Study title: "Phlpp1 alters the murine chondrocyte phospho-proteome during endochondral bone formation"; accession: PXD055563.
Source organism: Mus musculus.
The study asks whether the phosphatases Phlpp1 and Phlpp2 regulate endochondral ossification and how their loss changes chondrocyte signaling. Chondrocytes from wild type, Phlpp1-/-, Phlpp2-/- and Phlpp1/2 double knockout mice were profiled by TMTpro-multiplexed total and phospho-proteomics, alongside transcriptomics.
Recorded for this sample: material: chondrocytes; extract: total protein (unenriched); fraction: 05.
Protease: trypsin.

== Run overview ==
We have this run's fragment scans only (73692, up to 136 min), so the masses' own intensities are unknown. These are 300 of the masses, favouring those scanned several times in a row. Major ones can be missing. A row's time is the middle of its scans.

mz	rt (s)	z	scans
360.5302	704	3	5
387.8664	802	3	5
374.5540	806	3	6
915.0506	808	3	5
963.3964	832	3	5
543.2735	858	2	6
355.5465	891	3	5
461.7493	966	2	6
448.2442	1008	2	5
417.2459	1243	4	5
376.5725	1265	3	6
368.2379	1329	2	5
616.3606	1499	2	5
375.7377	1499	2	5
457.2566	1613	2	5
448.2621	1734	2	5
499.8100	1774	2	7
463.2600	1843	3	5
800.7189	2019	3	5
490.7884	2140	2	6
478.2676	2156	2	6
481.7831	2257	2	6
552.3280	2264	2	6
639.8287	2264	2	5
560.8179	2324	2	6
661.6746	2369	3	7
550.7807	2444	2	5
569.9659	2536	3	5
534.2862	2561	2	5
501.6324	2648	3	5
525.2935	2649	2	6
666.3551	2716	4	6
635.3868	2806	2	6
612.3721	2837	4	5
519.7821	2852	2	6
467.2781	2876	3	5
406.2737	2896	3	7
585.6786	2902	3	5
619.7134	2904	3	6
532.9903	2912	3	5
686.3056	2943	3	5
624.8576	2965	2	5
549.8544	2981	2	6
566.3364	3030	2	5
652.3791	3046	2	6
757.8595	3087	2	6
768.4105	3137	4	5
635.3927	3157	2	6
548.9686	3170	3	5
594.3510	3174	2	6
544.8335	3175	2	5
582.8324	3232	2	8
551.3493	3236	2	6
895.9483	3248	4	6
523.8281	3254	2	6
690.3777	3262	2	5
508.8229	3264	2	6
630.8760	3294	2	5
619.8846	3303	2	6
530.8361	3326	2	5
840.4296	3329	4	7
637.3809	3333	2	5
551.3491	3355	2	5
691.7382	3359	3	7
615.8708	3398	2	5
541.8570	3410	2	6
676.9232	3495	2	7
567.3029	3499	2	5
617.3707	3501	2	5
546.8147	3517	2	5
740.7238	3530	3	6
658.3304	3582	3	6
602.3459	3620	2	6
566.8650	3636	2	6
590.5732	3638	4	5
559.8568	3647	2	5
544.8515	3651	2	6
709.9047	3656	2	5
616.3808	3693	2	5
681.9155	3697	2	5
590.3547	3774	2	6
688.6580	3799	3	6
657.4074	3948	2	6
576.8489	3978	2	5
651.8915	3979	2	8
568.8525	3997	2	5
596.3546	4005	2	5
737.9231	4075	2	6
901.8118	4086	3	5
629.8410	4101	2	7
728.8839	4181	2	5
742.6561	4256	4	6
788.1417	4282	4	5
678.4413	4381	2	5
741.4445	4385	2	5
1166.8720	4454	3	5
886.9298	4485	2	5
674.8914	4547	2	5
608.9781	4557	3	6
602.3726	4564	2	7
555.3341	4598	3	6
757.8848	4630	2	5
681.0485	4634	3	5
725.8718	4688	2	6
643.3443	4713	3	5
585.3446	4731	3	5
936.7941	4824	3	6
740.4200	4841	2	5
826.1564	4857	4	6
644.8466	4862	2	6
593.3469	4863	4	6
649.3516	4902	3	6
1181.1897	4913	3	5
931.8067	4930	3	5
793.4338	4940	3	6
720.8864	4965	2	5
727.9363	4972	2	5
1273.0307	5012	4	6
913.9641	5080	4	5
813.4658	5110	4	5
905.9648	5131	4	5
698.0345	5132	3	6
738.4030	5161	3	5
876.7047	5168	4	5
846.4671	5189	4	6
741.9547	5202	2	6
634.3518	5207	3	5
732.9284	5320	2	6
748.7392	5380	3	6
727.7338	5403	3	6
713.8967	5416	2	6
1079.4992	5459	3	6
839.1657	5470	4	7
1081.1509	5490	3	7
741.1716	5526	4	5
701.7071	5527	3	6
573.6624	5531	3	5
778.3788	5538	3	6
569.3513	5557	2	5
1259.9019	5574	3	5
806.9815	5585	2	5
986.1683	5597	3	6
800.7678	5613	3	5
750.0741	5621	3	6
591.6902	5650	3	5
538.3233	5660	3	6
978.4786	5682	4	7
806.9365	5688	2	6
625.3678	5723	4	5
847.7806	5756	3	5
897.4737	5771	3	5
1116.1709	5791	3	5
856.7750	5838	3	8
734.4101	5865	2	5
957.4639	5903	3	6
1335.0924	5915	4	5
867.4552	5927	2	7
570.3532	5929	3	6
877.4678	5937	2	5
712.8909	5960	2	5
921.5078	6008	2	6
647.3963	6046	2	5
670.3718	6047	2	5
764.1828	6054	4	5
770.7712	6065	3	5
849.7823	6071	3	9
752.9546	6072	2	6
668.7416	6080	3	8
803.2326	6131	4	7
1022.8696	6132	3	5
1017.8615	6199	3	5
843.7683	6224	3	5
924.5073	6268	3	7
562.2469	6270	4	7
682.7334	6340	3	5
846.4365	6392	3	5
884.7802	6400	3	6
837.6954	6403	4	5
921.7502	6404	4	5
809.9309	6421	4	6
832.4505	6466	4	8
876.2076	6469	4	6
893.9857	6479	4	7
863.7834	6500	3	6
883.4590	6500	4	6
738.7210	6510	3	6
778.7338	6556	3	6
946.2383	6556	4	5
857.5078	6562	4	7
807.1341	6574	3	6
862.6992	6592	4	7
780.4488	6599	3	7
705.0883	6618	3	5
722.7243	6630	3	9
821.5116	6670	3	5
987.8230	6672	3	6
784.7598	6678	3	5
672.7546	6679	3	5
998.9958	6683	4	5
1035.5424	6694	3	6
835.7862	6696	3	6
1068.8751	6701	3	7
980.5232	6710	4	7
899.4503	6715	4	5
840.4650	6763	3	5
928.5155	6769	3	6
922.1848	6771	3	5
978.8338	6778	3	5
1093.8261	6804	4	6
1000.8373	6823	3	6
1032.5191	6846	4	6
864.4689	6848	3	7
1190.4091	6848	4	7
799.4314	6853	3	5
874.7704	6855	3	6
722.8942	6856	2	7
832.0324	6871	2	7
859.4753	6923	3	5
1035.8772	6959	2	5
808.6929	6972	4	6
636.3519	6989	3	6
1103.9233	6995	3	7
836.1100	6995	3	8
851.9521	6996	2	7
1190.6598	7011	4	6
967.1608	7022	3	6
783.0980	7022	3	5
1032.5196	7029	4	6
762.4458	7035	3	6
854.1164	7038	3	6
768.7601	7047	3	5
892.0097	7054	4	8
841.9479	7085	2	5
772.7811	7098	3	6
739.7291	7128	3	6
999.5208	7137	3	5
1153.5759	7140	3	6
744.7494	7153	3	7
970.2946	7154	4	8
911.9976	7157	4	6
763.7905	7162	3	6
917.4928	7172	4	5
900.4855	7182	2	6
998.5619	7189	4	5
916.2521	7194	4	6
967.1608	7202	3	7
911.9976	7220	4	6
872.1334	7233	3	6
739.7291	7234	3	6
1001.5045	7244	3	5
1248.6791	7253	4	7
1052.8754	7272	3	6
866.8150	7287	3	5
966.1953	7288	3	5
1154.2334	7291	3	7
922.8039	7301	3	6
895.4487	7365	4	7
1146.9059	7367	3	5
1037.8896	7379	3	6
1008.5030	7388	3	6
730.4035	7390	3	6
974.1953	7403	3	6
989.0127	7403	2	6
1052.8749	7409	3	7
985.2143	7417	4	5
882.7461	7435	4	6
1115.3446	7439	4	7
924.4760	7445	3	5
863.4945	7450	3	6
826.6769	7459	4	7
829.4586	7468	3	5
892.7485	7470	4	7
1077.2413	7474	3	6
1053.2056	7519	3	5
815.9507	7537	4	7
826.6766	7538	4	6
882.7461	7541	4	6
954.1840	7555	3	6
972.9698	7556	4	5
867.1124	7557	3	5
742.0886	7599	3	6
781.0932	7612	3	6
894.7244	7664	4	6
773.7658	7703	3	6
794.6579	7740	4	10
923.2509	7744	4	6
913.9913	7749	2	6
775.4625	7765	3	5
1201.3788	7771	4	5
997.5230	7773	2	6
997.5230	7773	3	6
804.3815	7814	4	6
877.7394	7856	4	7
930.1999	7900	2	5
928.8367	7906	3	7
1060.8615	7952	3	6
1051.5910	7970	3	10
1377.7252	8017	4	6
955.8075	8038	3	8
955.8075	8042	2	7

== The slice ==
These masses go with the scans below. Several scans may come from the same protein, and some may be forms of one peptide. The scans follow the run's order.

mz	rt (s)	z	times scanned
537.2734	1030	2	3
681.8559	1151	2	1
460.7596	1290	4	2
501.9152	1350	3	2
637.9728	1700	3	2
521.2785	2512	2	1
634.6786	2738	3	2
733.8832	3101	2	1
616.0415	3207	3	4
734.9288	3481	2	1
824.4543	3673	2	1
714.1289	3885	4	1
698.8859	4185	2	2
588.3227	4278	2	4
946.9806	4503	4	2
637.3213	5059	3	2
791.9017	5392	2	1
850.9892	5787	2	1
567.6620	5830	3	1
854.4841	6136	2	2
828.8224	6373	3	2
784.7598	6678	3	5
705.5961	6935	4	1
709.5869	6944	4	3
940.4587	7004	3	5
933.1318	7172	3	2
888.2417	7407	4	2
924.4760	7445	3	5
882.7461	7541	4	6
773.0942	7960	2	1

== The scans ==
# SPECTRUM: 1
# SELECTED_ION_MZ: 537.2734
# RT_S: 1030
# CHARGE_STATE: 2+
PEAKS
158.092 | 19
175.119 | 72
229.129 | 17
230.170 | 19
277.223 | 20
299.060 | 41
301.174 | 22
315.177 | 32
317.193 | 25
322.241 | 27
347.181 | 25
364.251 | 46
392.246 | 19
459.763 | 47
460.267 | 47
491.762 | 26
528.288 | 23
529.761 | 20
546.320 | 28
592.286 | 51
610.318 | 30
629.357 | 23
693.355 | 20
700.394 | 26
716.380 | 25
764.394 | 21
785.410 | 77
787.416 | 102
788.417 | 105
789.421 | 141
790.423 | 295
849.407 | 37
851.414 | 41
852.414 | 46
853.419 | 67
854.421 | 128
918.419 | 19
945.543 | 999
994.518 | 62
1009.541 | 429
What each peak is: y1+ at 175.119 | y3+ at 317.193 | b1+ at 392.246 | b3+ at 610.318 | y1-NH3+ at 158.092 | y2-NH3+ at 229.129 | b3-CH4SO+ at 546.320 | b4-CH4SO+ at 693.355 | b5-CH4SO+ at 764.394 | a1+ at 364.251
Match: (+304.21)-SM(+15.99)AM(+15.99)AAR [good, 90%]
Source protein: Myosin-9 (Myh9, Q8VDD5)

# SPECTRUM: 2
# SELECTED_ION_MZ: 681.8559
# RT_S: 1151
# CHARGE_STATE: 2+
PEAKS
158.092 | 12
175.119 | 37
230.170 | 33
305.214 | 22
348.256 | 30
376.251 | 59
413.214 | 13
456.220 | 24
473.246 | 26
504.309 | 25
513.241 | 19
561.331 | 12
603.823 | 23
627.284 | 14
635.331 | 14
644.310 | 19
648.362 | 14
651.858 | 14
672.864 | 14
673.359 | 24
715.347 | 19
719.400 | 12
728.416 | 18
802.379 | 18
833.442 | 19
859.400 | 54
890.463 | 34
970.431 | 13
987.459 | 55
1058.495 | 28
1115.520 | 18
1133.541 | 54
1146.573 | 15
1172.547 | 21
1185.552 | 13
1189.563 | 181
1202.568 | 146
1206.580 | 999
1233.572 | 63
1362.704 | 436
What each peak is: y1+ at 175.119 | y5+ at 473.246 | y8+ at 644.310 | y9+ at 715.347 | y10+ at 802.379 | y11+ at 859.400 | y12+ at 987.459 | b1+ at 376.251 | b2+ at 504.309 | b3+ at 561.331 | b4+ at 648.362 | b5+ at 719.400 | b7+ at 833.442 | b8+ at 890.463 | y1-NH3+ at 158.092 | y5-NH3+ at 456.220 | y6-NH3+ at 513.241 | y8-NH3+ at 627.284 | y12-NH3+ at 970.431 | a1+ at 348.256 | precursor+ at 1362.704 | tag ion at 305.214
Match: (+304.21)-AQGSAGGGPGGSR [firm, 99%]
Source protein: Src homology 2 domain containing F (Shf, A2AQ87)

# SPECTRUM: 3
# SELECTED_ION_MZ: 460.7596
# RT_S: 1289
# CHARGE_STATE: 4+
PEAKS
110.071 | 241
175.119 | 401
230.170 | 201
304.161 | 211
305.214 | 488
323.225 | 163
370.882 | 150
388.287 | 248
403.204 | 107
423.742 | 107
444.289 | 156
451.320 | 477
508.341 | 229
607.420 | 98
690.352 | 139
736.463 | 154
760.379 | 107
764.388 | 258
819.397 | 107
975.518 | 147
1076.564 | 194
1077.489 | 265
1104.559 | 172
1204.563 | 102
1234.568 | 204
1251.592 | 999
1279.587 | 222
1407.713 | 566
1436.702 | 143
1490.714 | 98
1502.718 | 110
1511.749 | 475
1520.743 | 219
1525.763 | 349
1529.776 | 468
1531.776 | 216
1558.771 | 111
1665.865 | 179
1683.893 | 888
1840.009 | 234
What each peak is: y1+ at 451.320 | y2+ at 607.420 | y3+ at 736.463 | y8++ at 690.352 | b4++ at 423.742 | b5+ at 975.518 | b6+ at 1104.559 | a6+ at 1076.564 | precursor+ at 1840.009 | tag ion at 305.214
Match: (+304.21)-RQQEEEERK(+304.21) [good, 90%]
Source protein: Spectrin beta chain, non-erythrocytic 1 (Sptbn1, Q62261)

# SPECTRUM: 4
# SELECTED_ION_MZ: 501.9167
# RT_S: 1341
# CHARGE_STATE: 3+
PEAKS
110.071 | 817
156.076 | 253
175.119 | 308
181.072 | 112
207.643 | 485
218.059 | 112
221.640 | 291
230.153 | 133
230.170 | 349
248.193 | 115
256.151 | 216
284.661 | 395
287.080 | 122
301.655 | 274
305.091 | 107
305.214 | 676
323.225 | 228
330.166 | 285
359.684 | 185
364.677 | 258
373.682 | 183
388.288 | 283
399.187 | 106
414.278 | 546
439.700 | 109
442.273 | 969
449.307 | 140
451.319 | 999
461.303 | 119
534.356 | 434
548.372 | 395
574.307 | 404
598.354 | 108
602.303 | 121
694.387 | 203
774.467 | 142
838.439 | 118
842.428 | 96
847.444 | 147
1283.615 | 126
What each peak is: y1+ at 451.319 | y2+ at 598.354 | b1+ at 442.273 | b1++ at 221.640 | b2+ at 602.303 | b2++ at 301.655 | b3++ at 330.166 | b4++ at 373.682 | y2-CH4SO+ at 534.356 | y3-CH4SO+ at 694.387 | y5-CH4SO+ at 838.439 | b4-H2O++ at 364.677 | a1+ at 414.278 | a2+ at 574.307 | internal C(+57.02)G at 218.059 | internal C(+57.02)GS-H2O at 287.080 | internal C(+57.02)GS at 305.091 | imm H at 110.071 | tag ion at 305.214
Match: (+304.21)-HC(+57.02)GSC(+57.02)M(+15.99)K(+304.21) [firm, 99%]
Source protein: Large ribosomal subunit protein eL43 (Rpl37a, P61514)

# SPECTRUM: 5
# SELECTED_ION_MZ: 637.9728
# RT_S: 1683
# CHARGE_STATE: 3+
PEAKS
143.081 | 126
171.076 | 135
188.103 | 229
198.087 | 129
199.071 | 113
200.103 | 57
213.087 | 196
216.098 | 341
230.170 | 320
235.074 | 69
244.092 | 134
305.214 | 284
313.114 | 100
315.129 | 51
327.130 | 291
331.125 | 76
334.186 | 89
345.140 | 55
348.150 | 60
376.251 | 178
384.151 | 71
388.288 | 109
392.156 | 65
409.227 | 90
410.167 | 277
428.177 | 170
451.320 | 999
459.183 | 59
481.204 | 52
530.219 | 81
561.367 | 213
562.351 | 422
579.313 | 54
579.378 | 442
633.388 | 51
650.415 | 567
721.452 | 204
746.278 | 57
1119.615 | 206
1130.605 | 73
What each peak is: y1+ at 451.320 | y2+ at 579.378 | y3+ at 650.415 | y4+ at 721.452 | b2+ at 216.098 | b3+ at 331.125 | b4+ at 459.183 | b5+ at 530.219 | y2-H2O+ at 561.367 | y2-NH3+ at 562.351 | y3-NH3+ at 633.388 | y8-H2O+ at 1130.605 | b2-H2O+ at 198.087 | b2-NH3+ at 199.071 | b3-H2O+ at 313.114 | b7-H2O+ at 746.278 | a2+ at 188.103 | internal AA at 143.081 | internal QA at 200.103 | internal PD at 213.087 | internal SM(+15.99) at 235.074 | internal DQ at 244.092 | internal DQA at 315.129 | internal PDN at 327.130 | internal TDQ at 345.140 | internal PDNT at 428.177 | tag ion at 305.214
Match: NTDQASM(+15.99)PDNTAAQK(+304.21) [good, 95%]
Source protein: Myosin-9 (Myh9, Q8VDD5) (or a close relative)

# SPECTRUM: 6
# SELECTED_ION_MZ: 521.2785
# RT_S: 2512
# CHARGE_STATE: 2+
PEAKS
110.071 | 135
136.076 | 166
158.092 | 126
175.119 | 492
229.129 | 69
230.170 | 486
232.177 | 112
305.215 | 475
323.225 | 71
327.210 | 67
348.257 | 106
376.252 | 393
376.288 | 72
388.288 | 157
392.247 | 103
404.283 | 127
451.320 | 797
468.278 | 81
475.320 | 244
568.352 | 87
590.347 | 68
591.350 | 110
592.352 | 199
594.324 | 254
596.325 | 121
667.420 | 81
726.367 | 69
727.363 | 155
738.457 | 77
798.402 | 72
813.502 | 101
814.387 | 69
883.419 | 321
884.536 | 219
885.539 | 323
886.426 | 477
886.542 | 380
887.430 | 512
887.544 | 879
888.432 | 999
What each peak is: y1+ at 175.119 | b1+ at 392.247 | b3+ at 594.324 | y1-NH3+ at 158.092 | y2-NH3+ at 229.129 | tag ion at 305.215
Match: (+304.21)-SMAMAAR [good, 90%]
Source protein: Myosin-9 (Myh9, Q8VDD5)

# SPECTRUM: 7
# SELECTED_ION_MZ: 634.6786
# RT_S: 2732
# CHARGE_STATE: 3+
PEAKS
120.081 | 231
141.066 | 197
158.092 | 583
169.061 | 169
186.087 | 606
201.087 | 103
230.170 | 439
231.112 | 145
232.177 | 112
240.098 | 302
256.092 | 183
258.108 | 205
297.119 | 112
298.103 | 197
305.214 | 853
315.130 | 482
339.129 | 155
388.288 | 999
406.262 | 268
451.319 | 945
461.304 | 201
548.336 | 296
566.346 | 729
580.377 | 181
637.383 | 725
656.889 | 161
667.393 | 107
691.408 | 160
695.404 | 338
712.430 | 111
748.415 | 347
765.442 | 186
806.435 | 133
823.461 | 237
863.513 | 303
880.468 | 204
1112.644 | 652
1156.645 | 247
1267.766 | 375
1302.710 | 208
What each peak is: y1+ at 451.319 | y2+ at 566.346 | y3+ at 637.383 | y4+ at 765.442 | y5+ at 880.468 | y6++ at 656.889 | b2+ at 186.087 | b3+ at 315.130 | y2-H2O+ at 548.336 | y4-NH3+ at 748.415 | b2-NH3+ at 169.061 | b3-H2O+ at 297.119 | b3-NH3+ at 298.103 | a2+ at 158.092 | internal AE at 201.087 | internal EQ-H2O at 240.098 | internal EQ at 258.108 | internal FK(+304.21) at 580.377 | internal FK(+304.21)D at 695.404 | internal QFK(+304.21)D at 823.461 | imm F at 120.081 | tag ion at 305.214
Match: NAEQFK(+304.21)DQADK(+304.21) [firm, 99%]
Source protein: Myosin-9 (Myh9, Q8VDD5)

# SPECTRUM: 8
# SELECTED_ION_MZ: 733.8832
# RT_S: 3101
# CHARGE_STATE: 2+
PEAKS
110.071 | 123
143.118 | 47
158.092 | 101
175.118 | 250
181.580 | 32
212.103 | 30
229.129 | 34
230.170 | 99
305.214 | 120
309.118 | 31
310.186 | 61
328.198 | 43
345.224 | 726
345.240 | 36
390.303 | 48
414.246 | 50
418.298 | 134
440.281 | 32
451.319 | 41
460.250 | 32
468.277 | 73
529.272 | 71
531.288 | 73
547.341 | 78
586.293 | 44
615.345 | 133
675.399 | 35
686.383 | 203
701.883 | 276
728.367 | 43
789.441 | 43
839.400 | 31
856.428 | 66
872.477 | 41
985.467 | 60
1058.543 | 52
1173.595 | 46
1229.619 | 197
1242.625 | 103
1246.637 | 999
What each peak is: y1+ at 175.118 | y3+ at 345.224 | y4+ at 460.250 | y5+ at 531.288 | b1+ at 418.298 | b2+ at 547.341 | b3+ at 675.399 | b5+ at 789.441 | y1-NH3+ at 158.092 | y3-NH3+ at 328.198 | y8-CH4SO+ at 728.367 | y9-CH4SO+ at 856.428 | y10-CH4SO+ at 985.467 | b6-CH4SO+ at 872.477 | b8-CH4SO+ at 1058.543 | a1+ at 390.303 | precursor-CH4SO++ at 701.883 | tag ion at 305.214
Match: (+304.21)-LEQGGM(+15.99)ADGLR [firm, 99%]
Source protein: U4/U6.U5 tri-snRNP-associated protein 1 (Sart1, Q9Z315)

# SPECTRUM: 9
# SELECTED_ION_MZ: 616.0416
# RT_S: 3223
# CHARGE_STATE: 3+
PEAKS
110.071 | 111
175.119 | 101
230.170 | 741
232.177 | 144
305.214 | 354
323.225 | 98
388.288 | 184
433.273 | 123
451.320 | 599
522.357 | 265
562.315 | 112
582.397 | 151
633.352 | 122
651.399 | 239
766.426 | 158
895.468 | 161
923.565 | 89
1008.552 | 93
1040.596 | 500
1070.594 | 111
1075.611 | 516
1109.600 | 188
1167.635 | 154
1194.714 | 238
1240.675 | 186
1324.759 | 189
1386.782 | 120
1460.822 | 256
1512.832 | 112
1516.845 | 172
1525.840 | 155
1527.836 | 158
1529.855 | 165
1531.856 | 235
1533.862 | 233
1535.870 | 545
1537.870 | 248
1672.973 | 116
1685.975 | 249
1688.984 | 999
What each peak is: y1+ at 451.320 | y2+ at 522.357 | y3+ at 651.399 | y4+ at 766.426 | y5+ at 895.468 | y6+ at 1008.552 | y7+ at 1109.600 | b6+ at 1324.759 | tag ion at 305.214
Match: (+304.21)-K(+304.21)TLEDEAK(+304.21) [firm, 99%]
Source protein: Myosin-9 (Myh9, Q8VDD5)

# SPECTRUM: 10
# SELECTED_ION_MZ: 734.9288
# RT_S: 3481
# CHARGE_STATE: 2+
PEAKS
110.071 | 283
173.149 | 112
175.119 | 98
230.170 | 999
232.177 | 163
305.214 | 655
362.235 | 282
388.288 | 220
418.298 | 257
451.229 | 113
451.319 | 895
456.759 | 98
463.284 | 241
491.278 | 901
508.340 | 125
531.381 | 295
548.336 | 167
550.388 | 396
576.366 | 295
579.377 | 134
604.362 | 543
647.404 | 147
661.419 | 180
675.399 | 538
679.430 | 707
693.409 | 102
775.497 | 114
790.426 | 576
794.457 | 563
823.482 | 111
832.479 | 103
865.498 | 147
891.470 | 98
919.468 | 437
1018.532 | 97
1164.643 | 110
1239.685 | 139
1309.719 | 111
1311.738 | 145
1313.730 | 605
What each peak is: y1+ at 451.319 | y2+ at 550.388 | y3+ at 679.430 | y4+ at 794.457 | y5+ at 865.498 | b1+ at 362.235 | b2+ at 491.278 | b3+ at 604.362 | b4+ at 675.399 | b5+ at 790.426 | b6+ at 919.468 | b7+ at 1018.532 | y3-H2O+ at 661.419 | a2+ at 463.284 | a3+ at 576.366 | a4+ at 647.404 | a6+ at 891.470 | tag ion at 305.214
Match: (+304.21)-GELAN(+0.98)EVK(+304.21) [firm, 99%]
Source protein: Myosin-9 (Myh9, Q8VDD5)

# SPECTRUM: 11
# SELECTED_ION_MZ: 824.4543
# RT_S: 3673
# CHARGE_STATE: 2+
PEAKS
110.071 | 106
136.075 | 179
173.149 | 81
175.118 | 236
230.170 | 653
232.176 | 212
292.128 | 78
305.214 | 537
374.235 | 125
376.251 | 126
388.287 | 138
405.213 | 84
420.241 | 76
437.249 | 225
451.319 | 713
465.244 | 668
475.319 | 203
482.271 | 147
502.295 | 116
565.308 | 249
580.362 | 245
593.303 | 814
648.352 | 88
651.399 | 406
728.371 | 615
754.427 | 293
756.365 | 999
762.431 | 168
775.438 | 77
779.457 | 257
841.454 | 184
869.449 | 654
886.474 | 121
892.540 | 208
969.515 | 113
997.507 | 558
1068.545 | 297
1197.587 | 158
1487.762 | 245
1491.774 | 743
What each peak is: y1+ at 451.319 | y2+ at 580.362 | y3+ at 651.399 | y4+ at 779.457 | y5+ at 892.540 | b1+ at 465.244 | b2+ at 593.303 | b3+ at 756.365 | b4+ at 869.449 | b5+ at 997.507 | b6+ at 1068.545 | b7+ at 1197.587 | y4-NH3+ at 762.431 | a1+ at 437.249 | a2+ at 565.308 | a3+ at 728.371 | a4+ at 841.454 | a5+ at 969.515 | internal QY at 292.128 | internal QYL at 405.213 | imm Y at 136.075 | tag ion at 305.214
Match: (+304.21)-C(+57.02)QYLQAEK(+304.21) [firm, 99%]
Source protein: Myosin-9 (Myh9, Q8VDD5)

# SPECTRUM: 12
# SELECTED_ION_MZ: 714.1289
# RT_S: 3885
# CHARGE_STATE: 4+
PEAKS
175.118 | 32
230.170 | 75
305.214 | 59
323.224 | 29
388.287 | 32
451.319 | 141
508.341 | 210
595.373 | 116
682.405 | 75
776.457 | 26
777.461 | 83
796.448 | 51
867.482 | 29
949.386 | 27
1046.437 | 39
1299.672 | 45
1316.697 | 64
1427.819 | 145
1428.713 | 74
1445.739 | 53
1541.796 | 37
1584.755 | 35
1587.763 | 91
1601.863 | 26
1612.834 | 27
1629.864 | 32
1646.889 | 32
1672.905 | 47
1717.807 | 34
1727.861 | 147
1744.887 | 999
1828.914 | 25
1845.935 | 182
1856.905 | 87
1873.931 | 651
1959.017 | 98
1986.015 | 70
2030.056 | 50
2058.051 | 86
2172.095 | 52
What each peak is: y1+ at 451.319 | y2+ at 508.341 | y3+ at 595.373 | y4+ at 682.405 | y5+ at 796.448 | y6+ at 867.482 | b8+ at 1316.697 | b9+ at 1445.739 | b11+ at 1629.864 | b12+ at 1744.887 | b13+ at 1873.931 | b15+ at 2058.051 | b16+ at 2172.095 | b8-NH3+ at 1299.672 | b9-NH3+ at 1428.713 | b10-NH3+ at 1541.796 | b11-NH3+ at 1612.834 | b12-NH3+ at 1727.861 | b13-NH3+ at 1856.905 | a11+ at 1601.863 | a13+ at 1845.935 | a15+ at 2030.056 | tag ion at 305.214
Match: (+304.21)-RQAQQERDELADEIANSSGK(+304.21) [firm, 99%]
Source protein: Myosin-9 (Myh9, Q8VDD5)

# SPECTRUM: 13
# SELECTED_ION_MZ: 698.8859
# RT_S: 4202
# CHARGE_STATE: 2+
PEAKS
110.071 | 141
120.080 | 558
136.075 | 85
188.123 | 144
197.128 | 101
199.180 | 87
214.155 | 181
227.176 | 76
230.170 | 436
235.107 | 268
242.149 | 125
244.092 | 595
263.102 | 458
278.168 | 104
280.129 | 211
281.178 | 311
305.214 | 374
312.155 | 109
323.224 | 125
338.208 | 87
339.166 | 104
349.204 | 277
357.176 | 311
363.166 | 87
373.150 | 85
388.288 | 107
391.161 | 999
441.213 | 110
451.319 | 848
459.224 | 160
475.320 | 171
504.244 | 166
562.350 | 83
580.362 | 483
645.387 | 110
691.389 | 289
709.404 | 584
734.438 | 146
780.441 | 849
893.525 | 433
What each peak is: y1+ at 451.319 | y2+ at 580.362 | y3+ at 709.404 | y4+ at 780.441 | y5+ at 893.525 | b2+ at 263.102 | b3+ at 391.161 | b4+ at 504.244 | y2-H2O+ at 562.350 | y3-H2O+ at 691.389 | b3-H2O+ at 373.150 | a2+ at 235.107 | a3+ at 363.166 | internal LL-CO at 199.180 | internal QL-CO at 214.155 | internal LL at 227.176 | internal QL at 242.149 | internal DQ at 244.092 | internal DQL at 357.176 | imm F at 120.080 | tag ion at 305.214
Match: FDQLLAEEK(+304.21) [firm, 99%]
Source protein: Myosin-9 (Myh9, Q8VDD5) (or a close relative)

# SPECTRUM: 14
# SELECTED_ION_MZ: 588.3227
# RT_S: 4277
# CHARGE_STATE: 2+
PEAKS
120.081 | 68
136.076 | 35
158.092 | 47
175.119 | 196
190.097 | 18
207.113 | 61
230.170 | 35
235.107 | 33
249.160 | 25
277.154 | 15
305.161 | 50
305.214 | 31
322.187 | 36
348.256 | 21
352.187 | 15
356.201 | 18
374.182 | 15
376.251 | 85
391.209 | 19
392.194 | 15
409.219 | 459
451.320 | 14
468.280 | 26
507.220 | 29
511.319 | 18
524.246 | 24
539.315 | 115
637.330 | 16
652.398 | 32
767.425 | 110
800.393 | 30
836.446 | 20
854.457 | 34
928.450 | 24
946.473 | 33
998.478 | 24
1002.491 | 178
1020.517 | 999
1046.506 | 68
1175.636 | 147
What each peak is: y1+ at 175.119 | y2+ at 322.187 | y3+ at 409.219 | y4+ at 524.246 | y5+ at 637.330 | y6+ at 800.393 | b1+ at 376.251 | b2+ at 539.315 | b3+ at 652.398 | b4+ at 767.425 | b5+ at 854.457 | y1-NH3+ at 158.092 | y2-NH3+ at 305.161 | y3-H2O+ at 391.209 | y3-NH3+ at 392.194 | y4-NH3+ at 507.220 | b5-H2O+ at 836.446 | a1+ at 348.256 | a2+ at 511.319 | precursor+ at 1175.636 | internal SF-CO at 207.113 | internal SF at 235.107 | internal YI-CO at 249.160 | internal YI at 277.154 | imm F at 120.081 | imm Y at 136.076 | tag ion at 305.214
Match: (+304.21)-AYIDSFR [firm, 99%]
Source protein: Aspartate--tRNA ligase, cytoplasmic (Dars1, Q922B2)

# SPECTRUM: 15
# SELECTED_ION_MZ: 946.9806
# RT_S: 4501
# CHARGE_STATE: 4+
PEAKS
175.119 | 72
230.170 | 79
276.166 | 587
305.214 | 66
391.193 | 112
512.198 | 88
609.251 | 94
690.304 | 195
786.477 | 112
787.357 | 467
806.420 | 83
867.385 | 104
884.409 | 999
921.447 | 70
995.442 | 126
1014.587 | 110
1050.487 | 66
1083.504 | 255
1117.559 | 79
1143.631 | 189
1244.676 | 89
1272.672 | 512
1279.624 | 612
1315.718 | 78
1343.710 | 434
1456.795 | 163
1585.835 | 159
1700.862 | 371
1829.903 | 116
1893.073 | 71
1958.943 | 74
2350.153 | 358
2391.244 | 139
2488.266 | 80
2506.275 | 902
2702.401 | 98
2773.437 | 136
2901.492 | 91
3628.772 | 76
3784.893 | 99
What each peak is: y1+ at 175.119 | y2+ at 276.166 | y3+ at 391.193 | y6+ at 690.304 | y7+ at 787.357 | y8+ at 884.409 | y10+ at 1083.504 | y12+ at 1279.624 | b4+ at 786.477 | b6+ at 1014.587 | b7+ at 1143.631 | b8+ at 1272.672 | b9+ at 1343.710 | b10+ at 1456.795 | b11+ at 1585.835 | b12+ at 1700.862 | b13+ at 1829.903 | b14+ at 1958.943 | b15+ at 2391.244 | b16+ at 2506.275 | b18+ at 2702.401 | b19+ at 2773.437 | b20+ at 2901.492 | y8-NH3+ at 867.385 | y9-NH3+ at 995.442 | b16-H2O+ at 2488.266 | a8+ at 1244.676 | a9+ at 1315.718 | precursor+ at 3784.893 | internal PPSDD at 512.198 | internal PPPSDD at 609.251 | internal DEEK(+304.21) at 806.420 | tag ion at 305.214
Match: (+304.21)-RVPEVEEEALEDEEK(+304.21)DPVAQPPPSDDTR [firm, 99%]
Source protein: U4/U6.U5 tri-snRNP-associated protein 1 (Sart1, Q9Z315)

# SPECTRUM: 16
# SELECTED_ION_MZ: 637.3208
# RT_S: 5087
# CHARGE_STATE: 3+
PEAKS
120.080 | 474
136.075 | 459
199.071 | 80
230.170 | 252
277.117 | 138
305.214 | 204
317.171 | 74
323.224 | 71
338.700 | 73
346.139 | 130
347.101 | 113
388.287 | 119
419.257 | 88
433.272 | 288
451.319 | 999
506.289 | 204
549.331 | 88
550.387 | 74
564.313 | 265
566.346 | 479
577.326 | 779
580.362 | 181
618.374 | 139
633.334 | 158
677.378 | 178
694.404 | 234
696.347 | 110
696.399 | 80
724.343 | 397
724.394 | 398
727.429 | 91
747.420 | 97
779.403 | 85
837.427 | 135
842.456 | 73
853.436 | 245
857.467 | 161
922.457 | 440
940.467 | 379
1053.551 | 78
What each peak is: y1+ at 451.319 | y2+ at 580.362 | y3+ at 727.429 | y4+ at 842.456 | b1+ at 433.272 | b2+ at 564.313 | b3+ at 724.343 | b4+ at 837.427 | a3+ at 696.347 | internal C(+57.02)AD at 347.101 | imm F at 120.080 | tag ion at 305.214
Match: (+304.21)-QMC(+57.02)IC(+57.02)ADFEK(+304.21) [firm, 99%]
Source protein: Aspartate--tRNA ligase, cytoplasmic (Dars1, Q922B2)
Further peaks fit a co-eluting peptide: (+304.21)-NSAFESLYQDK(+304.21) (3+), giving b2+ at 506.289 | y2+ at 566.346 | b3+ at 577.326 | y3+ at 694.404 | b4+ at 724.394 | b5+ at 853.436 | y4+ at 857.467 | b6+ at 940.467 | b7+ at 1053.551

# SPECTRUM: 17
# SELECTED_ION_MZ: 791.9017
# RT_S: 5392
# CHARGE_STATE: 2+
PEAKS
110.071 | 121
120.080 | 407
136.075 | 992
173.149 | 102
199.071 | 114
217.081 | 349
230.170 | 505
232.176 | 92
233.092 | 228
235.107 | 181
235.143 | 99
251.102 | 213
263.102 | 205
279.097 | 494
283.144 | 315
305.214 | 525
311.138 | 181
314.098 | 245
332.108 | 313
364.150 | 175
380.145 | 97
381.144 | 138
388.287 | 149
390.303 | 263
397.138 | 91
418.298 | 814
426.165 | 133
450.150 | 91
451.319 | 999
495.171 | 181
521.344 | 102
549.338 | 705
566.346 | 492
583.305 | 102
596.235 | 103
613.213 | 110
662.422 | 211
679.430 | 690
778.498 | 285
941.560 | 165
What each peak is: y1+ at 451.319 | y2+ at 566.346 | y3+ at 679.430 | y4+ at 778.498 | y5+ at 941.560 | b2+ at 279.097 | b3+ at 380.145 | b4+ at 495.171 | a2+ at 251.102 | internal DT-H2O at 199.071 | internal DT at 217.081 | internal DF-CO at 235.107 | internal DF at 263.102 | internal FY-CO at 283.144 | internal FY at 311.138 | internal DTD-H2O at 314.098 | internal DTD at 332.108 | internal TDF at 364.150 | internal DFY at 426.165 | imm F at 120.080 | imm Y at 136.075 | tag ion at 305.214
Match: YDTDFYVLDK(+304.21) [firm, 99%]
Source protein: Aspartate--tRNA ligase, cytoplasmic (Dars1, Q922B2)

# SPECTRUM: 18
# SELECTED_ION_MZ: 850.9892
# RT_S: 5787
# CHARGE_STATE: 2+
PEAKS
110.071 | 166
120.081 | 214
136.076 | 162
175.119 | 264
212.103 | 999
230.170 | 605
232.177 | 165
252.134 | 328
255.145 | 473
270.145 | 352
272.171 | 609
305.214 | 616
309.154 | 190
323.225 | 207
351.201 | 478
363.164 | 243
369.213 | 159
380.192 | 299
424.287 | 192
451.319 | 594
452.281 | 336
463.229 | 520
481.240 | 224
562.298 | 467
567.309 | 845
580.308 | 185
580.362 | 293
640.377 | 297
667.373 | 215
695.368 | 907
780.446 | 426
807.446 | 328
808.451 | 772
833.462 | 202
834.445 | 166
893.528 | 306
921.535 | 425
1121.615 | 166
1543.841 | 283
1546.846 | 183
Compared with scan 13, this peptide measures about 304.21 Da heavier. Recurring here: that scan's y1+, y2+, y4+ and y5+. Moved by the same mass: scan 13's b2+ to 567.309, b3+ to 695.368, b4+ to 808.451.
What each peak is: y1+ at 451.319 | y2+ at 580.362 | y4+ at 780.446 | y5+ at 893.528 | b1+ at 452.281 | b2+ at 567.309 | b3+ at 695.368 | b4+ at 808.451 | b5+ at 921.535 | b7+ at 1121.615 | a1+ at 424.287 | a3+ at 667.373 | imm F at 120.081 | tag ion at 305.214
Match: (+304.21)-FDQLLAEEK(+304.21) [firm, 99%]
Source protein: Myosin-9 (Myh9, Q8VDD5) (or a close relative)

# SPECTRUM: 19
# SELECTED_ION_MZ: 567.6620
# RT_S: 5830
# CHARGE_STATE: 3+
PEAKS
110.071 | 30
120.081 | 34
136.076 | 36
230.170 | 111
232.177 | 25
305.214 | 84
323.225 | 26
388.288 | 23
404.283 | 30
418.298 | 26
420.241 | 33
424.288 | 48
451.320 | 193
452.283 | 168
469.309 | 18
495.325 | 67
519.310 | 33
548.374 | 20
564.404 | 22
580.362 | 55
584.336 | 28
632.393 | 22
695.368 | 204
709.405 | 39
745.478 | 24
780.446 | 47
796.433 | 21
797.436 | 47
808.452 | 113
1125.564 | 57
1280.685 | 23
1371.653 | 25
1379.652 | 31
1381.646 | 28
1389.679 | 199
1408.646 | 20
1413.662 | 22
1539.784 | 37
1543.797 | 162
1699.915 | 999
Same neutral mass as scan 18, at another charge. Recurring here: scan 18's b1+, b3+, b4+, y1+, y2+ and y4+.
What each peak is: y1+ at 451.320 | y2+ at 580.362 | y3+ at 709.405 | y4+ at 780.446 | b1+ at 452.283 | b3+ at 695.368 | b4+ at 808.452 | a1+ at 424.288 | imm F at 120.081 | tag ion at 305.214
Match: (+304.21)-FDQLLAEEK(+304.21) [firm, 99%]
Source protein: Myosin-9 (Myh9, Q8VDD5) (or a close relative)

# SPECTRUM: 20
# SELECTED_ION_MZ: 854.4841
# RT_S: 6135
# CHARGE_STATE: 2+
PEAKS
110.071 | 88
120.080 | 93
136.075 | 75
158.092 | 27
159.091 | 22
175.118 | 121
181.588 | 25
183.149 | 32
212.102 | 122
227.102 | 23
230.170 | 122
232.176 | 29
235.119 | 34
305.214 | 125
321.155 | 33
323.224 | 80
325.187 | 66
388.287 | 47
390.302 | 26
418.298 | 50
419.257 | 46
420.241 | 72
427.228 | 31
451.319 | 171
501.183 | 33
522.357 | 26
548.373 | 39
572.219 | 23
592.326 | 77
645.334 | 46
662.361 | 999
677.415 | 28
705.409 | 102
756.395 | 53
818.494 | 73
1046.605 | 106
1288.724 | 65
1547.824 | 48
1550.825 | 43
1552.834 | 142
What each peak is: y1+ at 175.118 | y5+ at 662.361 | y11+ at 1288.724 | b1+ at 420.241 | b3+ at 592.326 | b4+ at 705.409 | b5+ at 818.494 | b7+ at 1046.605 | y1-NH3+ at 158.092 | y2-NH3+ at 321.155 | y5-NH3+ at 645.334 | a4+ at 677.415 | internal PN at 212.102 | internal PNI at 325.187 | imm Y at 136.075 | tag ion at 305.214
Match: (+304.21)-DTALLLDPNIYR [firm, 99%]
Source protein: Zinc finger protein AEBP2 (Aebp2, Q9Z248)

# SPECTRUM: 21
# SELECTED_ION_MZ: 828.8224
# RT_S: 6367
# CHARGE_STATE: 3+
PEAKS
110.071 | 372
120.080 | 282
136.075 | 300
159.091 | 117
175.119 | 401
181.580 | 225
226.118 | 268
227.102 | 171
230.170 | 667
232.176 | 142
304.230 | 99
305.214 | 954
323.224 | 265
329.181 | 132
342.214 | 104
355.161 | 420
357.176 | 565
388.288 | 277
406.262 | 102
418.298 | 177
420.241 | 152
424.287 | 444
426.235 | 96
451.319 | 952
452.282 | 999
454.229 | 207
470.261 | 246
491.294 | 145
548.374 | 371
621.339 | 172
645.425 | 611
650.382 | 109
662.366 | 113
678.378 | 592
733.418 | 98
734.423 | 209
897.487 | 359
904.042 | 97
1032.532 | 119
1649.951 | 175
What each peak is: y1+ at 451.319 | y10++ at 904.042 | b1+ at 452.282 | b3+ at 678.378 | b6+ at 1032.532 | a1+ at 424.287 | a3+ at 650.382 | internal EPQ at 355.161 | internal QEV at 357.176 | internal PQEV at 454.229 | imm F at 120.080 | tag ion at 305.214
Match: (+304.21)-FPEPQEVVEELK(+304.21)K(+304.21) [good, 90%]
Source protein: Selenoprotein H (Selenoh, Q3UQA7)

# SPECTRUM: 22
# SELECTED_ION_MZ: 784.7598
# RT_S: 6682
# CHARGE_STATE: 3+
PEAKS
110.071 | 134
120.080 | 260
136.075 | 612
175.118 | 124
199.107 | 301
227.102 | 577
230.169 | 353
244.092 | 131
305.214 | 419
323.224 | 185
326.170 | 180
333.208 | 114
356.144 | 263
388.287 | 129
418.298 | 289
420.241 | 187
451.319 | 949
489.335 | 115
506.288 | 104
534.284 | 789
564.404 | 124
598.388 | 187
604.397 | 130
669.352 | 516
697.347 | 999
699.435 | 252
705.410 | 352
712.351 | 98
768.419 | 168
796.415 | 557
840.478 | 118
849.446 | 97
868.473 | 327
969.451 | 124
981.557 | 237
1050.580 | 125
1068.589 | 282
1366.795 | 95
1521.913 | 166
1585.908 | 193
What each peak is: y1+ at 451.319 | y2+ at 598.388 | y3+ at 699.435 | b1+ at 418.298 | b2+ at 489.335 | b4+ at 705.410 | b5+ at 868.473 | b6+ at 981.557 | b7+ at 1068.589 | b7-H2O+ at 1050.580 | a5+ at 840.478 | internal PEE at 356.144 | imm F at 120.080 | imm Y at 136.075 | tag ion at 305.214
Match: (+304.21)-LASEYLSPEEMVTFK(+304.21) [firm, 99%]
Source protein: U4/U6.U5 tri-snRNP-associated protein 1 (Sart1, Q9Z315)

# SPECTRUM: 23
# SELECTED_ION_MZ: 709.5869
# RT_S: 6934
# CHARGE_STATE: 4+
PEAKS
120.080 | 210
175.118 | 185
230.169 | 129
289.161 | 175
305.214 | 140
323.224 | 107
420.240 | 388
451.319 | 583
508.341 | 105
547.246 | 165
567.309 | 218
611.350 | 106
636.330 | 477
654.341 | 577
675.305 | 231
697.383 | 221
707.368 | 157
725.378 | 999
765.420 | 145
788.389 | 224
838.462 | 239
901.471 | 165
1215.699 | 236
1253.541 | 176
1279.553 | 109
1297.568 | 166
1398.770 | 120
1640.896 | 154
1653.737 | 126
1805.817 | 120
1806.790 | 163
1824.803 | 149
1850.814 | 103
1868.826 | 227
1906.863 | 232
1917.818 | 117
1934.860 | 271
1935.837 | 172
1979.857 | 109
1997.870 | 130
What each peak is: y1+ at 175.118 | y2+ at 289.161 | y4+ at 547.246 | y5+ at 675.305 | y6+ at 788.389 | y7+ at 901.471 | y13+ at 1653.737 | y15+ at 1868.826 | y16+ at 1997.870 | b1+ at 420.240 | b2+ at 567.309 | b3+ at 654.341 | b4+ at 725.378 | b5+ at 838.462 | b13+ at 1805.817 | b14+ at 1934.860 | y15-H2O+ at 1850.814 | y16-H2O+ at 1979.857 | b3-H2O+ at 636.330 | b4-H2O+ at 707.368 | b14-NH3+ at 1917.818 | a4+ at 697.383 | a14+ at 1906.863 | imm F at 120.080 | tag ion at 305.214
Match: (+304.21)-DFSALESQLQDTQELLQEENR + a calcium ion in place of two protons (+37.947 Da) (site open) [good, 90%]
Source protein: Myosin-9 (Myh9, Q8VDD5)

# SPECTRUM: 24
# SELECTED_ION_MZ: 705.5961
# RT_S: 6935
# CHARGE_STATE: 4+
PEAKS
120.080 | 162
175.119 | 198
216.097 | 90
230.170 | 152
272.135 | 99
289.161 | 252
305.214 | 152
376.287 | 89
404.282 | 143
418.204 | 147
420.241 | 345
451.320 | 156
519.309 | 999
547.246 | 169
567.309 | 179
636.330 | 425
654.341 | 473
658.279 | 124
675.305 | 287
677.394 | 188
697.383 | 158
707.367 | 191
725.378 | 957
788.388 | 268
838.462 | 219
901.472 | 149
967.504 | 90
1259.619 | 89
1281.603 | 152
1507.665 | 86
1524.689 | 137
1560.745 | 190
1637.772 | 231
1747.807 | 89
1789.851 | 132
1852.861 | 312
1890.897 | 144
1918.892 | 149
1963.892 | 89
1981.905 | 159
Against scan 23, this peptide measures about 15.96 Da lighter. The peaks in common include that scan's b4+, b5+, y1+, y2+, y4+, y5+, y6+ and y7+. Shifted by that mass: scan 23's b13+ to 1789.851, b14+ to 1918.892, y13+ to 1637.772, y15+ to 1852.861, y16+ to 1981.905.
What each peak is: y1+ at 175.119 | y2+ at 289.161 | y3+ at 418.204 | y4+ at 547.246 | y5+ at 675.305 | y6+ at 788.388 | y7+ at 901.472 | y10+ at 1259.619 | y12+ at 1524.689 | y13+ at 1637.772 | y15+ at 1852.861 | y16+ at 1981.905 | b1+ at 420.241 | b2+ at 567.309 | b3+ at 654.341 | b4+ at 725.378 | b5+ at 838.462 | b6+ at 967.504 | b11+ at 1560.745 | b13+ at 1789.851 | b14+ at 1918.892 | y2-NH3+ at 272.135 | y5-NH3+ at 658.279 | y12-NH3+ at 1507.665 | y14-H2O+ at 1747.807 | y16-H2O+ at 1963.892 | b3-H2O+ at 636.330 | b4-H2O+ at 707.367 | a4+ at 697.383 | a14+ at 1890.897 | internal SQ at 216.097 | imm F at 120.080 | tag ion at 305.214
Match: (+304.21)-DFSALESQLQDTQELLQEENR plus a sodium ion in place of a proton (+21.982 Da), site not determined [good, 90%]
Source protein: Myosin-9 (Myh9, Q8VDD5)

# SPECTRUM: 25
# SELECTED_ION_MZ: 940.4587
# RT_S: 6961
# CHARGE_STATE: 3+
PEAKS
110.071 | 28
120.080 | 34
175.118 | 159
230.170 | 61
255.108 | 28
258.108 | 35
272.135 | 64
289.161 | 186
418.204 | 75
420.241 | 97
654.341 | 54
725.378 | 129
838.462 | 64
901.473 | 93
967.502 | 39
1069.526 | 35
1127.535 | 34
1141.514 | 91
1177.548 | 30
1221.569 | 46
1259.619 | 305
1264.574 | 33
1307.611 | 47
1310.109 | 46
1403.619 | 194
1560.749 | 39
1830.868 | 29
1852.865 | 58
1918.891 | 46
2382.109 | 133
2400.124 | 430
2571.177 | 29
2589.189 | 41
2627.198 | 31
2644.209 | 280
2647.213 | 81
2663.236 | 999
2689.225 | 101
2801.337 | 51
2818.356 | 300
Same neutral mass as scan 24, in a different charge state and at about the same time. A modification may sit on another residue here, which would move the fragments between the two sites. Recurring here: scan 24's b5+, b11+, b14+, y1+, y2+, y3+, y7+ and y10+.
What each peak is: y1+ at 175.118 | y2+ at 289.161 | y3+ at 418.204 | y7+ at 901.473 | y10+ at 1259.619 | y15+ at 1830.868 | y20+ at 2400.124 | b1+ at 420.241 | b3+ at 654.341 | b4+ at 725.378 | b5+ at 838.462 | b11+ at 1560.749 | b14+ at 1918.891 | y2-NH3+ at 272.135 | y20-H2O+ at 2382.109 | internal QE at 258.108 | imm F at 120.080
Match: (+304.21)-DFSALESQLQDTQELLQEENR and a sodium ion in place of a proton (+21.982 Da), position not fixed by the fragments [good, 90%]
Source protein: Myosin-9 (Myh9, Q8VDD5)

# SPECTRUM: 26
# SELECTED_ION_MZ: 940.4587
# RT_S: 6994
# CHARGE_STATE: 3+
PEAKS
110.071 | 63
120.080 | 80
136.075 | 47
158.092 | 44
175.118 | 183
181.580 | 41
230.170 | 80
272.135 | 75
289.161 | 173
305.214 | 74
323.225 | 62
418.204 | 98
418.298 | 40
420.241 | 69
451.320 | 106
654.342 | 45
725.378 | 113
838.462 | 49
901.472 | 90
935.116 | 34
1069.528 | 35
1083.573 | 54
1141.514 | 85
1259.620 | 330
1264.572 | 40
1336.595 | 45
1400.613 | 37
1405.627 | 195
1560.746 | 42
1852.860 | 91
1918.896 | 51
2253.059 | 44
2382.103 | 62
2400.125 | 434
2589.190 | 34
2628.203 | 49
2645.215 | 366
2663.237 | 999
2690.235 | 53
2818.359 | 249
Same precursor as scan 25. A modification may sit on another residue here, which would move the fragments between the two sites. The peaks in common include scan 25's b11+, b14+, y1+, y2+, y3+, y7+, y10+ and y20+.
What each peak is: y1+ at 175.118 | y2+ at 289.161 | y3+ at 418.204 | y7+ at 901.472 | y10+ at 1259.620 | y15+ at 1852.860 | y19+ at 2253.059 | y20+ at 2400.125 | b1+ at 420.241 | b3+ at 654.342 | b4+ at 725.378 | b5+ at 838.462 | b11+ at 1560.746 | b14+ at 1918.896 | y1-NH3+ at 158.092 | y2-NH3+ at 272.135 | y20-H2O+ at 2382.103 | b20-NH3+ at 2628.203 | imm F at 120.080 | tag ion at 305.214
Match: (+304.21)-DFSALESQLQDTQELLQEENR plus a sodium ion in place of a proton (+21.982 Da), site not determined [good, 90%]
Source protein: Myosin-9 (Myh9, Q8VDD5)

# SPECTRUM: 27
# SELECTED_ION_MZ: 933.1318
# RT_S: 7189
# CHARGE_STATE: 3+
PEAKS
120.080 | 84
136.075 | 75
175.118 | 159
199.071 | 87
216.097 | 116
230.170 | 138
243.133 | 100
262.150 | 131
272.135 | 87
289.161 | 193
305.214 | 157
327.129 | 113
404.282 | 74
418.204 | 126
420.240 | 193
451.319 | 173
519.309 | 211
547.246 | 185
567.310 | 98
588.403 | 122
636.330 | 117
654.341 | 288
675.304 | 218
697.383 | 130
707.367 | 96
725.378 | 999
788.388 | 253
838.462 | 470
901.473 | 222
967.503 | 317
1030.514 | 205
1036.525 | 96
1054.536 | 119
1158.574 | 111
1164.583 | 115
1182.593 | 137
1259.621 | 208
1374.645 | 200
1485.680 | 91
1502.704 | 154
Relative to scan 25, this peptide measures about 21.98 Da lighter. Shared peaks include that scan's b3+, b4+, b5+, y1+, y2+, y3+, y7+ and y10+.
What each peak is: y1+ at 175.118 | y2+ at 289.161 | y3+ at 418.204 | y4+ at 547.246 | y5+ at 675.304 | y6+ at 788.388 | y7+ at 901.473 | y8+ at 1030.514 | y9+ at 1158.574 | y10+ at 1259.621 | y11+ at 1374.645 | y12+ at 1502.704 | b1+ at 420.240 | b2+ at 567.310 | b3+ at 654.341 | b4+ at 725.378 | b5+ at 838.462 | b6+ at 967.503 | b7+ at 1054.536 | b8+ at 1182.593 | y2-NH3+ at 272.135 | y12-NH3+ at 1485.680 | b3-H2O+ at 636.330 | b4-H2O+ at 707.367 | b7-H2O+ at 1036.525 | b8-H2O+ at 1164.583 | a4+ at 697.383 | internal SQ at 216.097 | internal LE at 243.133 | imm F at 120.080 | tag ion at 305.214
Match: (+304.21)-DFSALESQLQDTQELLQEENR [firm, 99%]
Source protein: Myosin-9 (Myh9, Q8VDD5)

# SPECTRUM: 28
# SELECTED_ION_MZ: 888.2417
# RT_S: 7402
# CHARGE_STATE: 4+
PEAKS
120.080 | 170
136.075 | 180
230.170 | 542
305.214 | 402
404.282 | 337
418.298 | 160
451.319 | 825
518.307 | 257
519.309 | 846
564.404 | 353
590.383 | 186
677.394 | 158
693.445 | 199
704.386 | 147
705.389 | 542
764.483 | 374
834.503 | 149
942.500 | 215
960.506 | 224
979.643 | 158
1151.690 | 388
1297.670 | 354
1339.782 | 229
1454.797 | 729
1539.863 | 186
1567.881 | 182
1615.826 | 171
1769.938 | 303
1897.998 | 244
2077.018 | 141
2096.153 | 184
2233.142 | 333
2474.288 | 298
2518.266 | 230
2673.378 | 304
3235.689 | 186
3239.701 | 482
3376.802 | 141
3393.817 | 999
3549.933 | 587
What each peak is: y1+ at 451.319 | y2+ at 564.404 | y3+ at 693.445 | y4+ at 764.483 | y11+ at 1539.863 | y16+ at 2096.153 | b3+ at 979.643 | b5+ at 1151.690 | b7+ at 1339.782 | b8+ at 1454.797 | b9+ at 1567.881 | b11+ at 1769.938 | b12+ at 1897.998 | b15+ at 2233.142 | b17+ at 2474.288 | b19+ at 2673.378 | precursor+ at 3549.933 | tag ion at 305.214
Match: (+304.21)-K(+304.21)LEGDSTDLSDQIAELQAQIAELK(+304.21) with a sodium ion in place of a proton (+21.982 Da) (unlocalised) [good, 90%]
Source protein: Myosin-9 (Myh9, Q8VDD5)

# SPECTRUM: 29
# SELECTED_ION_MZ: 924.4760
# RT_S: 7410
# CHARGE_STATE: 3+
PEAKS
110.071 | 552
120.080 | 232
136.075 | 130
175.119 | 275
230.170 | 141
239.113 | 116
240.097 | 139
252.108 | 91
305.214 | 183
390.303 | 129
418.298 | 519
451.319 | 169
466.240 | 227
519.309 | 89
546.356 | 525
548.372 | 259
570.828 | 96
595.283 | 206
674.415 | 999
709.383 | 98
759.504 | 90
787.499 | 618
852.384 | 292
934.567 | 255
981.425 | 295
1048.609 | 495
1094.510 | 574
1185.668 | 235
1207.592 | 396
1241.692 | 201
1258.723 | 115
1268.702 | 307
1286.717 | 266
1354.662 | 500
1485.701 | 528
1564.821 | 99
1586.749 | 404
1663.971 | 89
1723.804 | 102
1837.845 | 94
What each peak is: y1+ at 175.119 | y3+ at 466.240 | y4+ at 595.283 | y6+ at 852.384 | y7+ at 981.425 | y8+ at 1094.510 | y9+ at 1207.592 | y10+ at 1354.662 | y11+ at 1485.701 | y12+ at 1586.749 | y13+ at 1723.804 | y14+ at 1837.845 | b1+ at 418.298 | b2+ at 546.356 | b3+ at 674.415 | b4+ at 787.499 | b5+ at 934.567 | b6+ at 1048.609 | b7+ at 1185.668 | b8+ at 1286.717 | b9++ at 709.383 | b10+ at 1564.821 | b8-H2O+ at 1268.702 | a1+ at 390.303 | a4+ at 759.504 | a8+ at 1258.723 | internal HT at 239.113 | internal NH at 252.108 | imm H at 110.071 | imm F at 120.080 | imm Y at 136.075 | tag ion at 305.214
Match: (+304.21)-LQQLFNHTMFILEQEEYQR [firm, 99%]
Source protein: Myosin-9 (Myh9, Q8VDD5) (or a close relative)

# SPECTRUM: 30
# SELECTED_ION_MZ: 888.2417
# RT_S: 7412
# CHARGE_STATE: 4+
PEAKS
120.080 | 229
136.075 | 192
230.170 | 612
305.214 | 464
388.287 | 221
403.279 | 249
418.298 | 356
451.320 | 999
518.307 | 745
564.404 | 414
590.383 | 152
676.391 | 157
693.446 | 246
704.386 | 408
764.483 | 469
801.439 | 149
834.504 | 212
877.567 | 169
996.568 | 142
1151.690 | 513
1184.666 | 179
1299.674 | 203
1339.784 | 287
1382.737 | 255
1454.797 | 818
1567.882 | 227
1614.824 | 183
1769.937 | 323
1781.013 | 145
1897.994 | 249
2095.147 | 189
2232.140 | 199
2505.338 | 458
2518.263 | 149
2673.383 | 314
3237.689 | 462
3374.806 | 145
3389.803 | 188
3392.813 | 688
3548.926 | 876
What each peak is: y1+ at 451.320 | y2+ at 564.404 | y3+ at 693.446 | y4+ at 764.483 | y5+ at 877.567 | y13+ at 1781.013 | b5+ at 1151.690 | b8+ at 1454.797 | b9+ at 1567.882 | b11+ at 1769.937 | b12+ at 1897.994 | b19+ at 2673.383 | tag ion at 305.214
Match: (+304.21)-K(+304.21)LEGDSTDLSDQIAELQAQIAELK(+304.21) with a sodium ion in place of a proton (+21.982 Da) (unlocalised) [tentative, 40%]
Source protein: Myosin-9 (Myh9, Q8VDD5), if the peptide is right

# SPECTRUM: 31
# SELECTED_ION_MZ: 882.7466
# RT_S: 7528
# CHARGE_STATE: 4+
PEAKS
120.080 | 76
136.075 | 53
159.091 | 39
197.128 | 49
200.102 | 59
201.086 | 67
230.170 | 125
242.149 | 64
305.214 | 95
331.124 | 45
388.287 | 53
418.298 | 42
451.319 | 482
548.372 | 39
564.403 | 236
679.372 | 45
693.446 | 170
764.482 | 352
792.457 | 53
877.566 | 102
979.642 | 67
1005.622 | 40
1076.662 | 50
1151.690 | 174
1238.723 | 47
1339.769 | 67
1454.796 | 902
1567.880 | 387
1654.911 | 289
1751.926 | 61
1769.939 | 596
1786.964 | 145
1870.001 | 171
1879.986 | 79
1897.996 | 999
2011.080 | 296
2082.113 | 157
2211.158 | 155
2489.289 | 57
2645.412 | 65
Compared with scan 28, this peptide measures about 21.98 Da lighter. The peaks in common include that scan's b8+, b9+, b11+, b12+, y1+, y2+, y3+ and y4+. Moved by the same mass: scan 28's b15+ to 2211.158.
What each peak is: y1+ at 451.319 | y2+ at 564.403 | y3+ at 693.446 | y4+ at 764.482 | y5+ at 877.566 | y6+ at 1005.622 | y7+ at 1076.662 | b3+ at 979.642 | b5+ at 1151.690 | b6+ at 1238.723 | b7+ at 1339.769 | b8+ at 1454.796 | b9+ at 1567.880 | b10+ at 1654.911 | b11+ at 1769.939 | b12+ at 1897.996 | b13+ at 2011.080 | b14+ at 2082.113 | b15+ at 2211.158 | b11-H2O+ at 1751.926 | b12-H2O+ at 1879.986 | a12+ at 1870.001 | internal QA at 200.102 | internal AE at 201.086 | internal QI at 242.149 | internal SDQ at 331.124 | tag ion at 305.214
Match: (+304.21)-K(+304.21)LEGDSTDLSDQIAELQAQIAELK(+304.21) [firm, 99%]
Source protein: Myosin-9 (Myh9, Q8VDD5)

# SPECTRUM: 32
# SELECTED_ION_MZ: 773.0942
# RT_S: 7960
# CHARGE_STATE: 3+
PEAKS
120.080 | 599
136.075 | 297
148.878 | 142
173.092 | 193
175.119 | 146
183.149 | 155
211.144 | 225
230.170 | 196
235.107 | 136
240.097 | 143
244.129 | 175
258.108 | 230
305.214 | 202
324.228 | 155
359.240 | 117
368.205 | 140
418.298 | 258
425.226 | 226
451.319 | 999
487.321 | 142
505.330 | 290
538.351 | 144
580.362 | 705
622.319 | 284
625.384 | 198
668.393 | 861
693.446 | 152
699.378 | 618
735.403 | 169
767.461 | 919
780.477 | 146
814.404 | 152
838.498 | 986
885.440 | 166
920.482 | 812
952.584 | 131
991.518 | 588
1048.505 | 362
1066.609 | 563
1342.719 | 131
What each peak is: y1+ at 451.319 | y2+ at 538.351 | y3+ at 625.384 | b3+ at 622.319 | b4+ at 735.403 | b6+ at 920.482 | b7+ at 991.518 | internal AAD at 258.108 | imm F at 120.080 | tag ion at 305.214
Match: (+304.21)-DAMLNAAFALAADISSK(+304.21) [good, 90%]
Source protein: Delta(3,5)-Delta(2,4)-dienoyl-CoA isomerase, mitochondrial (Ech1, O35459)

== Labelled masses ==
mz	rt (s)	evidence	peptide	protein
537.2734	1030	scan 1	(+304.21)-SM(+15.99)AM(+15.99)AAR	Myh9
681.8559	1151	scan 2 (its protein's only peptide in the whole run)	(+304.21)-AQGSAGGGPGGSR	Shf (rests on one peptide)
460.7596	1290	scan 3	(+304.21)-RQQEEEERK(+304.21)	Sptbn1
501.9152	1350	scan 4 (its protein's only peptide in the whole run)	(+304.21)-HC(+57.02)GSC(+57.02)M(+15.99)K(+304.21)	Rpl37a (rests on one peptide)
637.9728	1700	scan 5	NTDQASM(+15.99)PDNTAAQK(+304.21)	Myh9 (or a close relative)
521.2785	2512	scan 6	(+304.21)-SMAMAAR	Myh9
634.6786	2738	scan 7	NAEQFK(+304.21)DQADK(+304.21)	Myh9
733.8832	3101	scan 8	(+304.21)-LEQGGM(+15.99)ADGLR	Sart1
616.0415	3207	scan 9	(+304.21)-K(+304.21)TLEDEAK(+304.21)	Myh9
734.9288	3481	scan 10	(+304.21)-GELAN(+0.98)EVK(+304.21)	Myh9
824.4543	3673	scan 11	(+304.21)-C(+57.02)QYLQAEK(+304.21)	Myh9
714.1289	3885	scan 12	(+304.21)-RQAQQERDELADEIANSSGK(+304.21)	Myh9
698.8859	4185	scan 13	FDQLLAEEK(+304.21)	Myh9 (or a close relative)
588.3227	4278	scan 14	(+304.21)-AYIDSFR	Dars1
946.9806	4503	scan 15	(+304.21)-RVPEVEEEALEDEEK(+304.21)DPVAQPPPSDDTR	Sart1
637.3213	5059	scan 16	(+304.21)-QMC(+57.02)IC(+57.02)ADFEK(+304.21)	Dars1
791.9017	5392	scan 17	YDTDFYVLDK(+304.21)	Dars1
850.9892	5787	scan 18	(+304.21)-FDQLLAEEK(+304.21)	Myh9 (or a close relative)
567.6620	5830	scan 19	(+304.21)-FDQLLAEEK(+304.21)	Myh9 (or a close relative)
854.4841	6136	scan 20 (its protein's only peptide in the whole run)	(+304.21)-DTALLLDPNIYR	Aebp2 (rests on one peptide)
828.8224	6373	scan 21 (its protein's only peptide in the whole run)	(+304.21)-FPEPQEVVEELK(+304.21)K(+304.21)	Selenoh (rests on one peptide)
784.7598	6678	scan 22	(+304.21)-LASEYLSPEEMVTFK(+304.21)	Sart1
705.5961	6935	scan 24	(+304.21)-DFSALESQLQDTQELLQEENR + a sodium ion in place of a proton (+21.982 Da) (site open)	Myh9
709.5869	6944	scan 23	(+304.21)-DFSALESQLQDTQELLQEENR plus a calcium ion in place of two protons (+37.947 Da), site not determined	Myh9
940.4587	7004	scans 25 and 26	(+304.21)-DFSALESQLQDTQELLQEENR plus a sodium ion in place of a proton (+21.982 Da), site not determined	Myh9
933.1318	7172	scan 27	(+304.21)-DFSALESQLQDTQELLQEENR	Myh9
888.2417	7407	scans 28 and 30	(+304.21)-K(+304.21)LEGDSTDLSDQIAELQAQIAELK(+304.21) with a sodium ion in place of a proton (+21.982 Da); the site is not settled	Myh9
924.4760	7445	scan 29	(+304.21)-LQQLFNHTMFILEQEEYQR	Myh9 (or a close relative)
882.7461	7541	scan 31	(+304.21)-K(+304.21)LEGDSTDLSDQIAELQAQIAELK(+304.21)	Myh9
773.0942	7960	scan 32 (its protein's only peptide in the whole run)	(+304.21)-DAMLNAAFALAADISSK(+304.21)	Ech1 (rests on one peptide)

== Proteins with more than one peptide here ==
- Scans 1, 5, 6, 7, 9, 10, 11, 12, 13, 18, 19, 23, 24, 25, 26, 27, 28, 29 and 31: 11 peptides of Myosin-9 (Myh9, Q8VDD5). These scans cover residues 359-373, 476-494, 931-938, 1052-1075, 1174-1181, 1227-1234, 1302-1322, 1446-1454, 1606-1612, 1697-1716 and 1857-1867 of its 1960 residues. 3 of the peptides could also come from a close relative. Scan 30 may belong here too.
- Scans 8, 15 and 22: 3 peptides of U4/U6.U5 tri-snRNP-associated protein 1 (Sart1, Q9Z315). These scans cover residues 351-361, 386-400 and 446-473 of its 806 residues.
- Scans 14, 16 and 17: 3 peptides of Aspartate--tRNA ligase, cytoplasmic (Dars1, Q922B2). These scans cover residues 255-264, 384-393 and 454-460 of its 501 residues.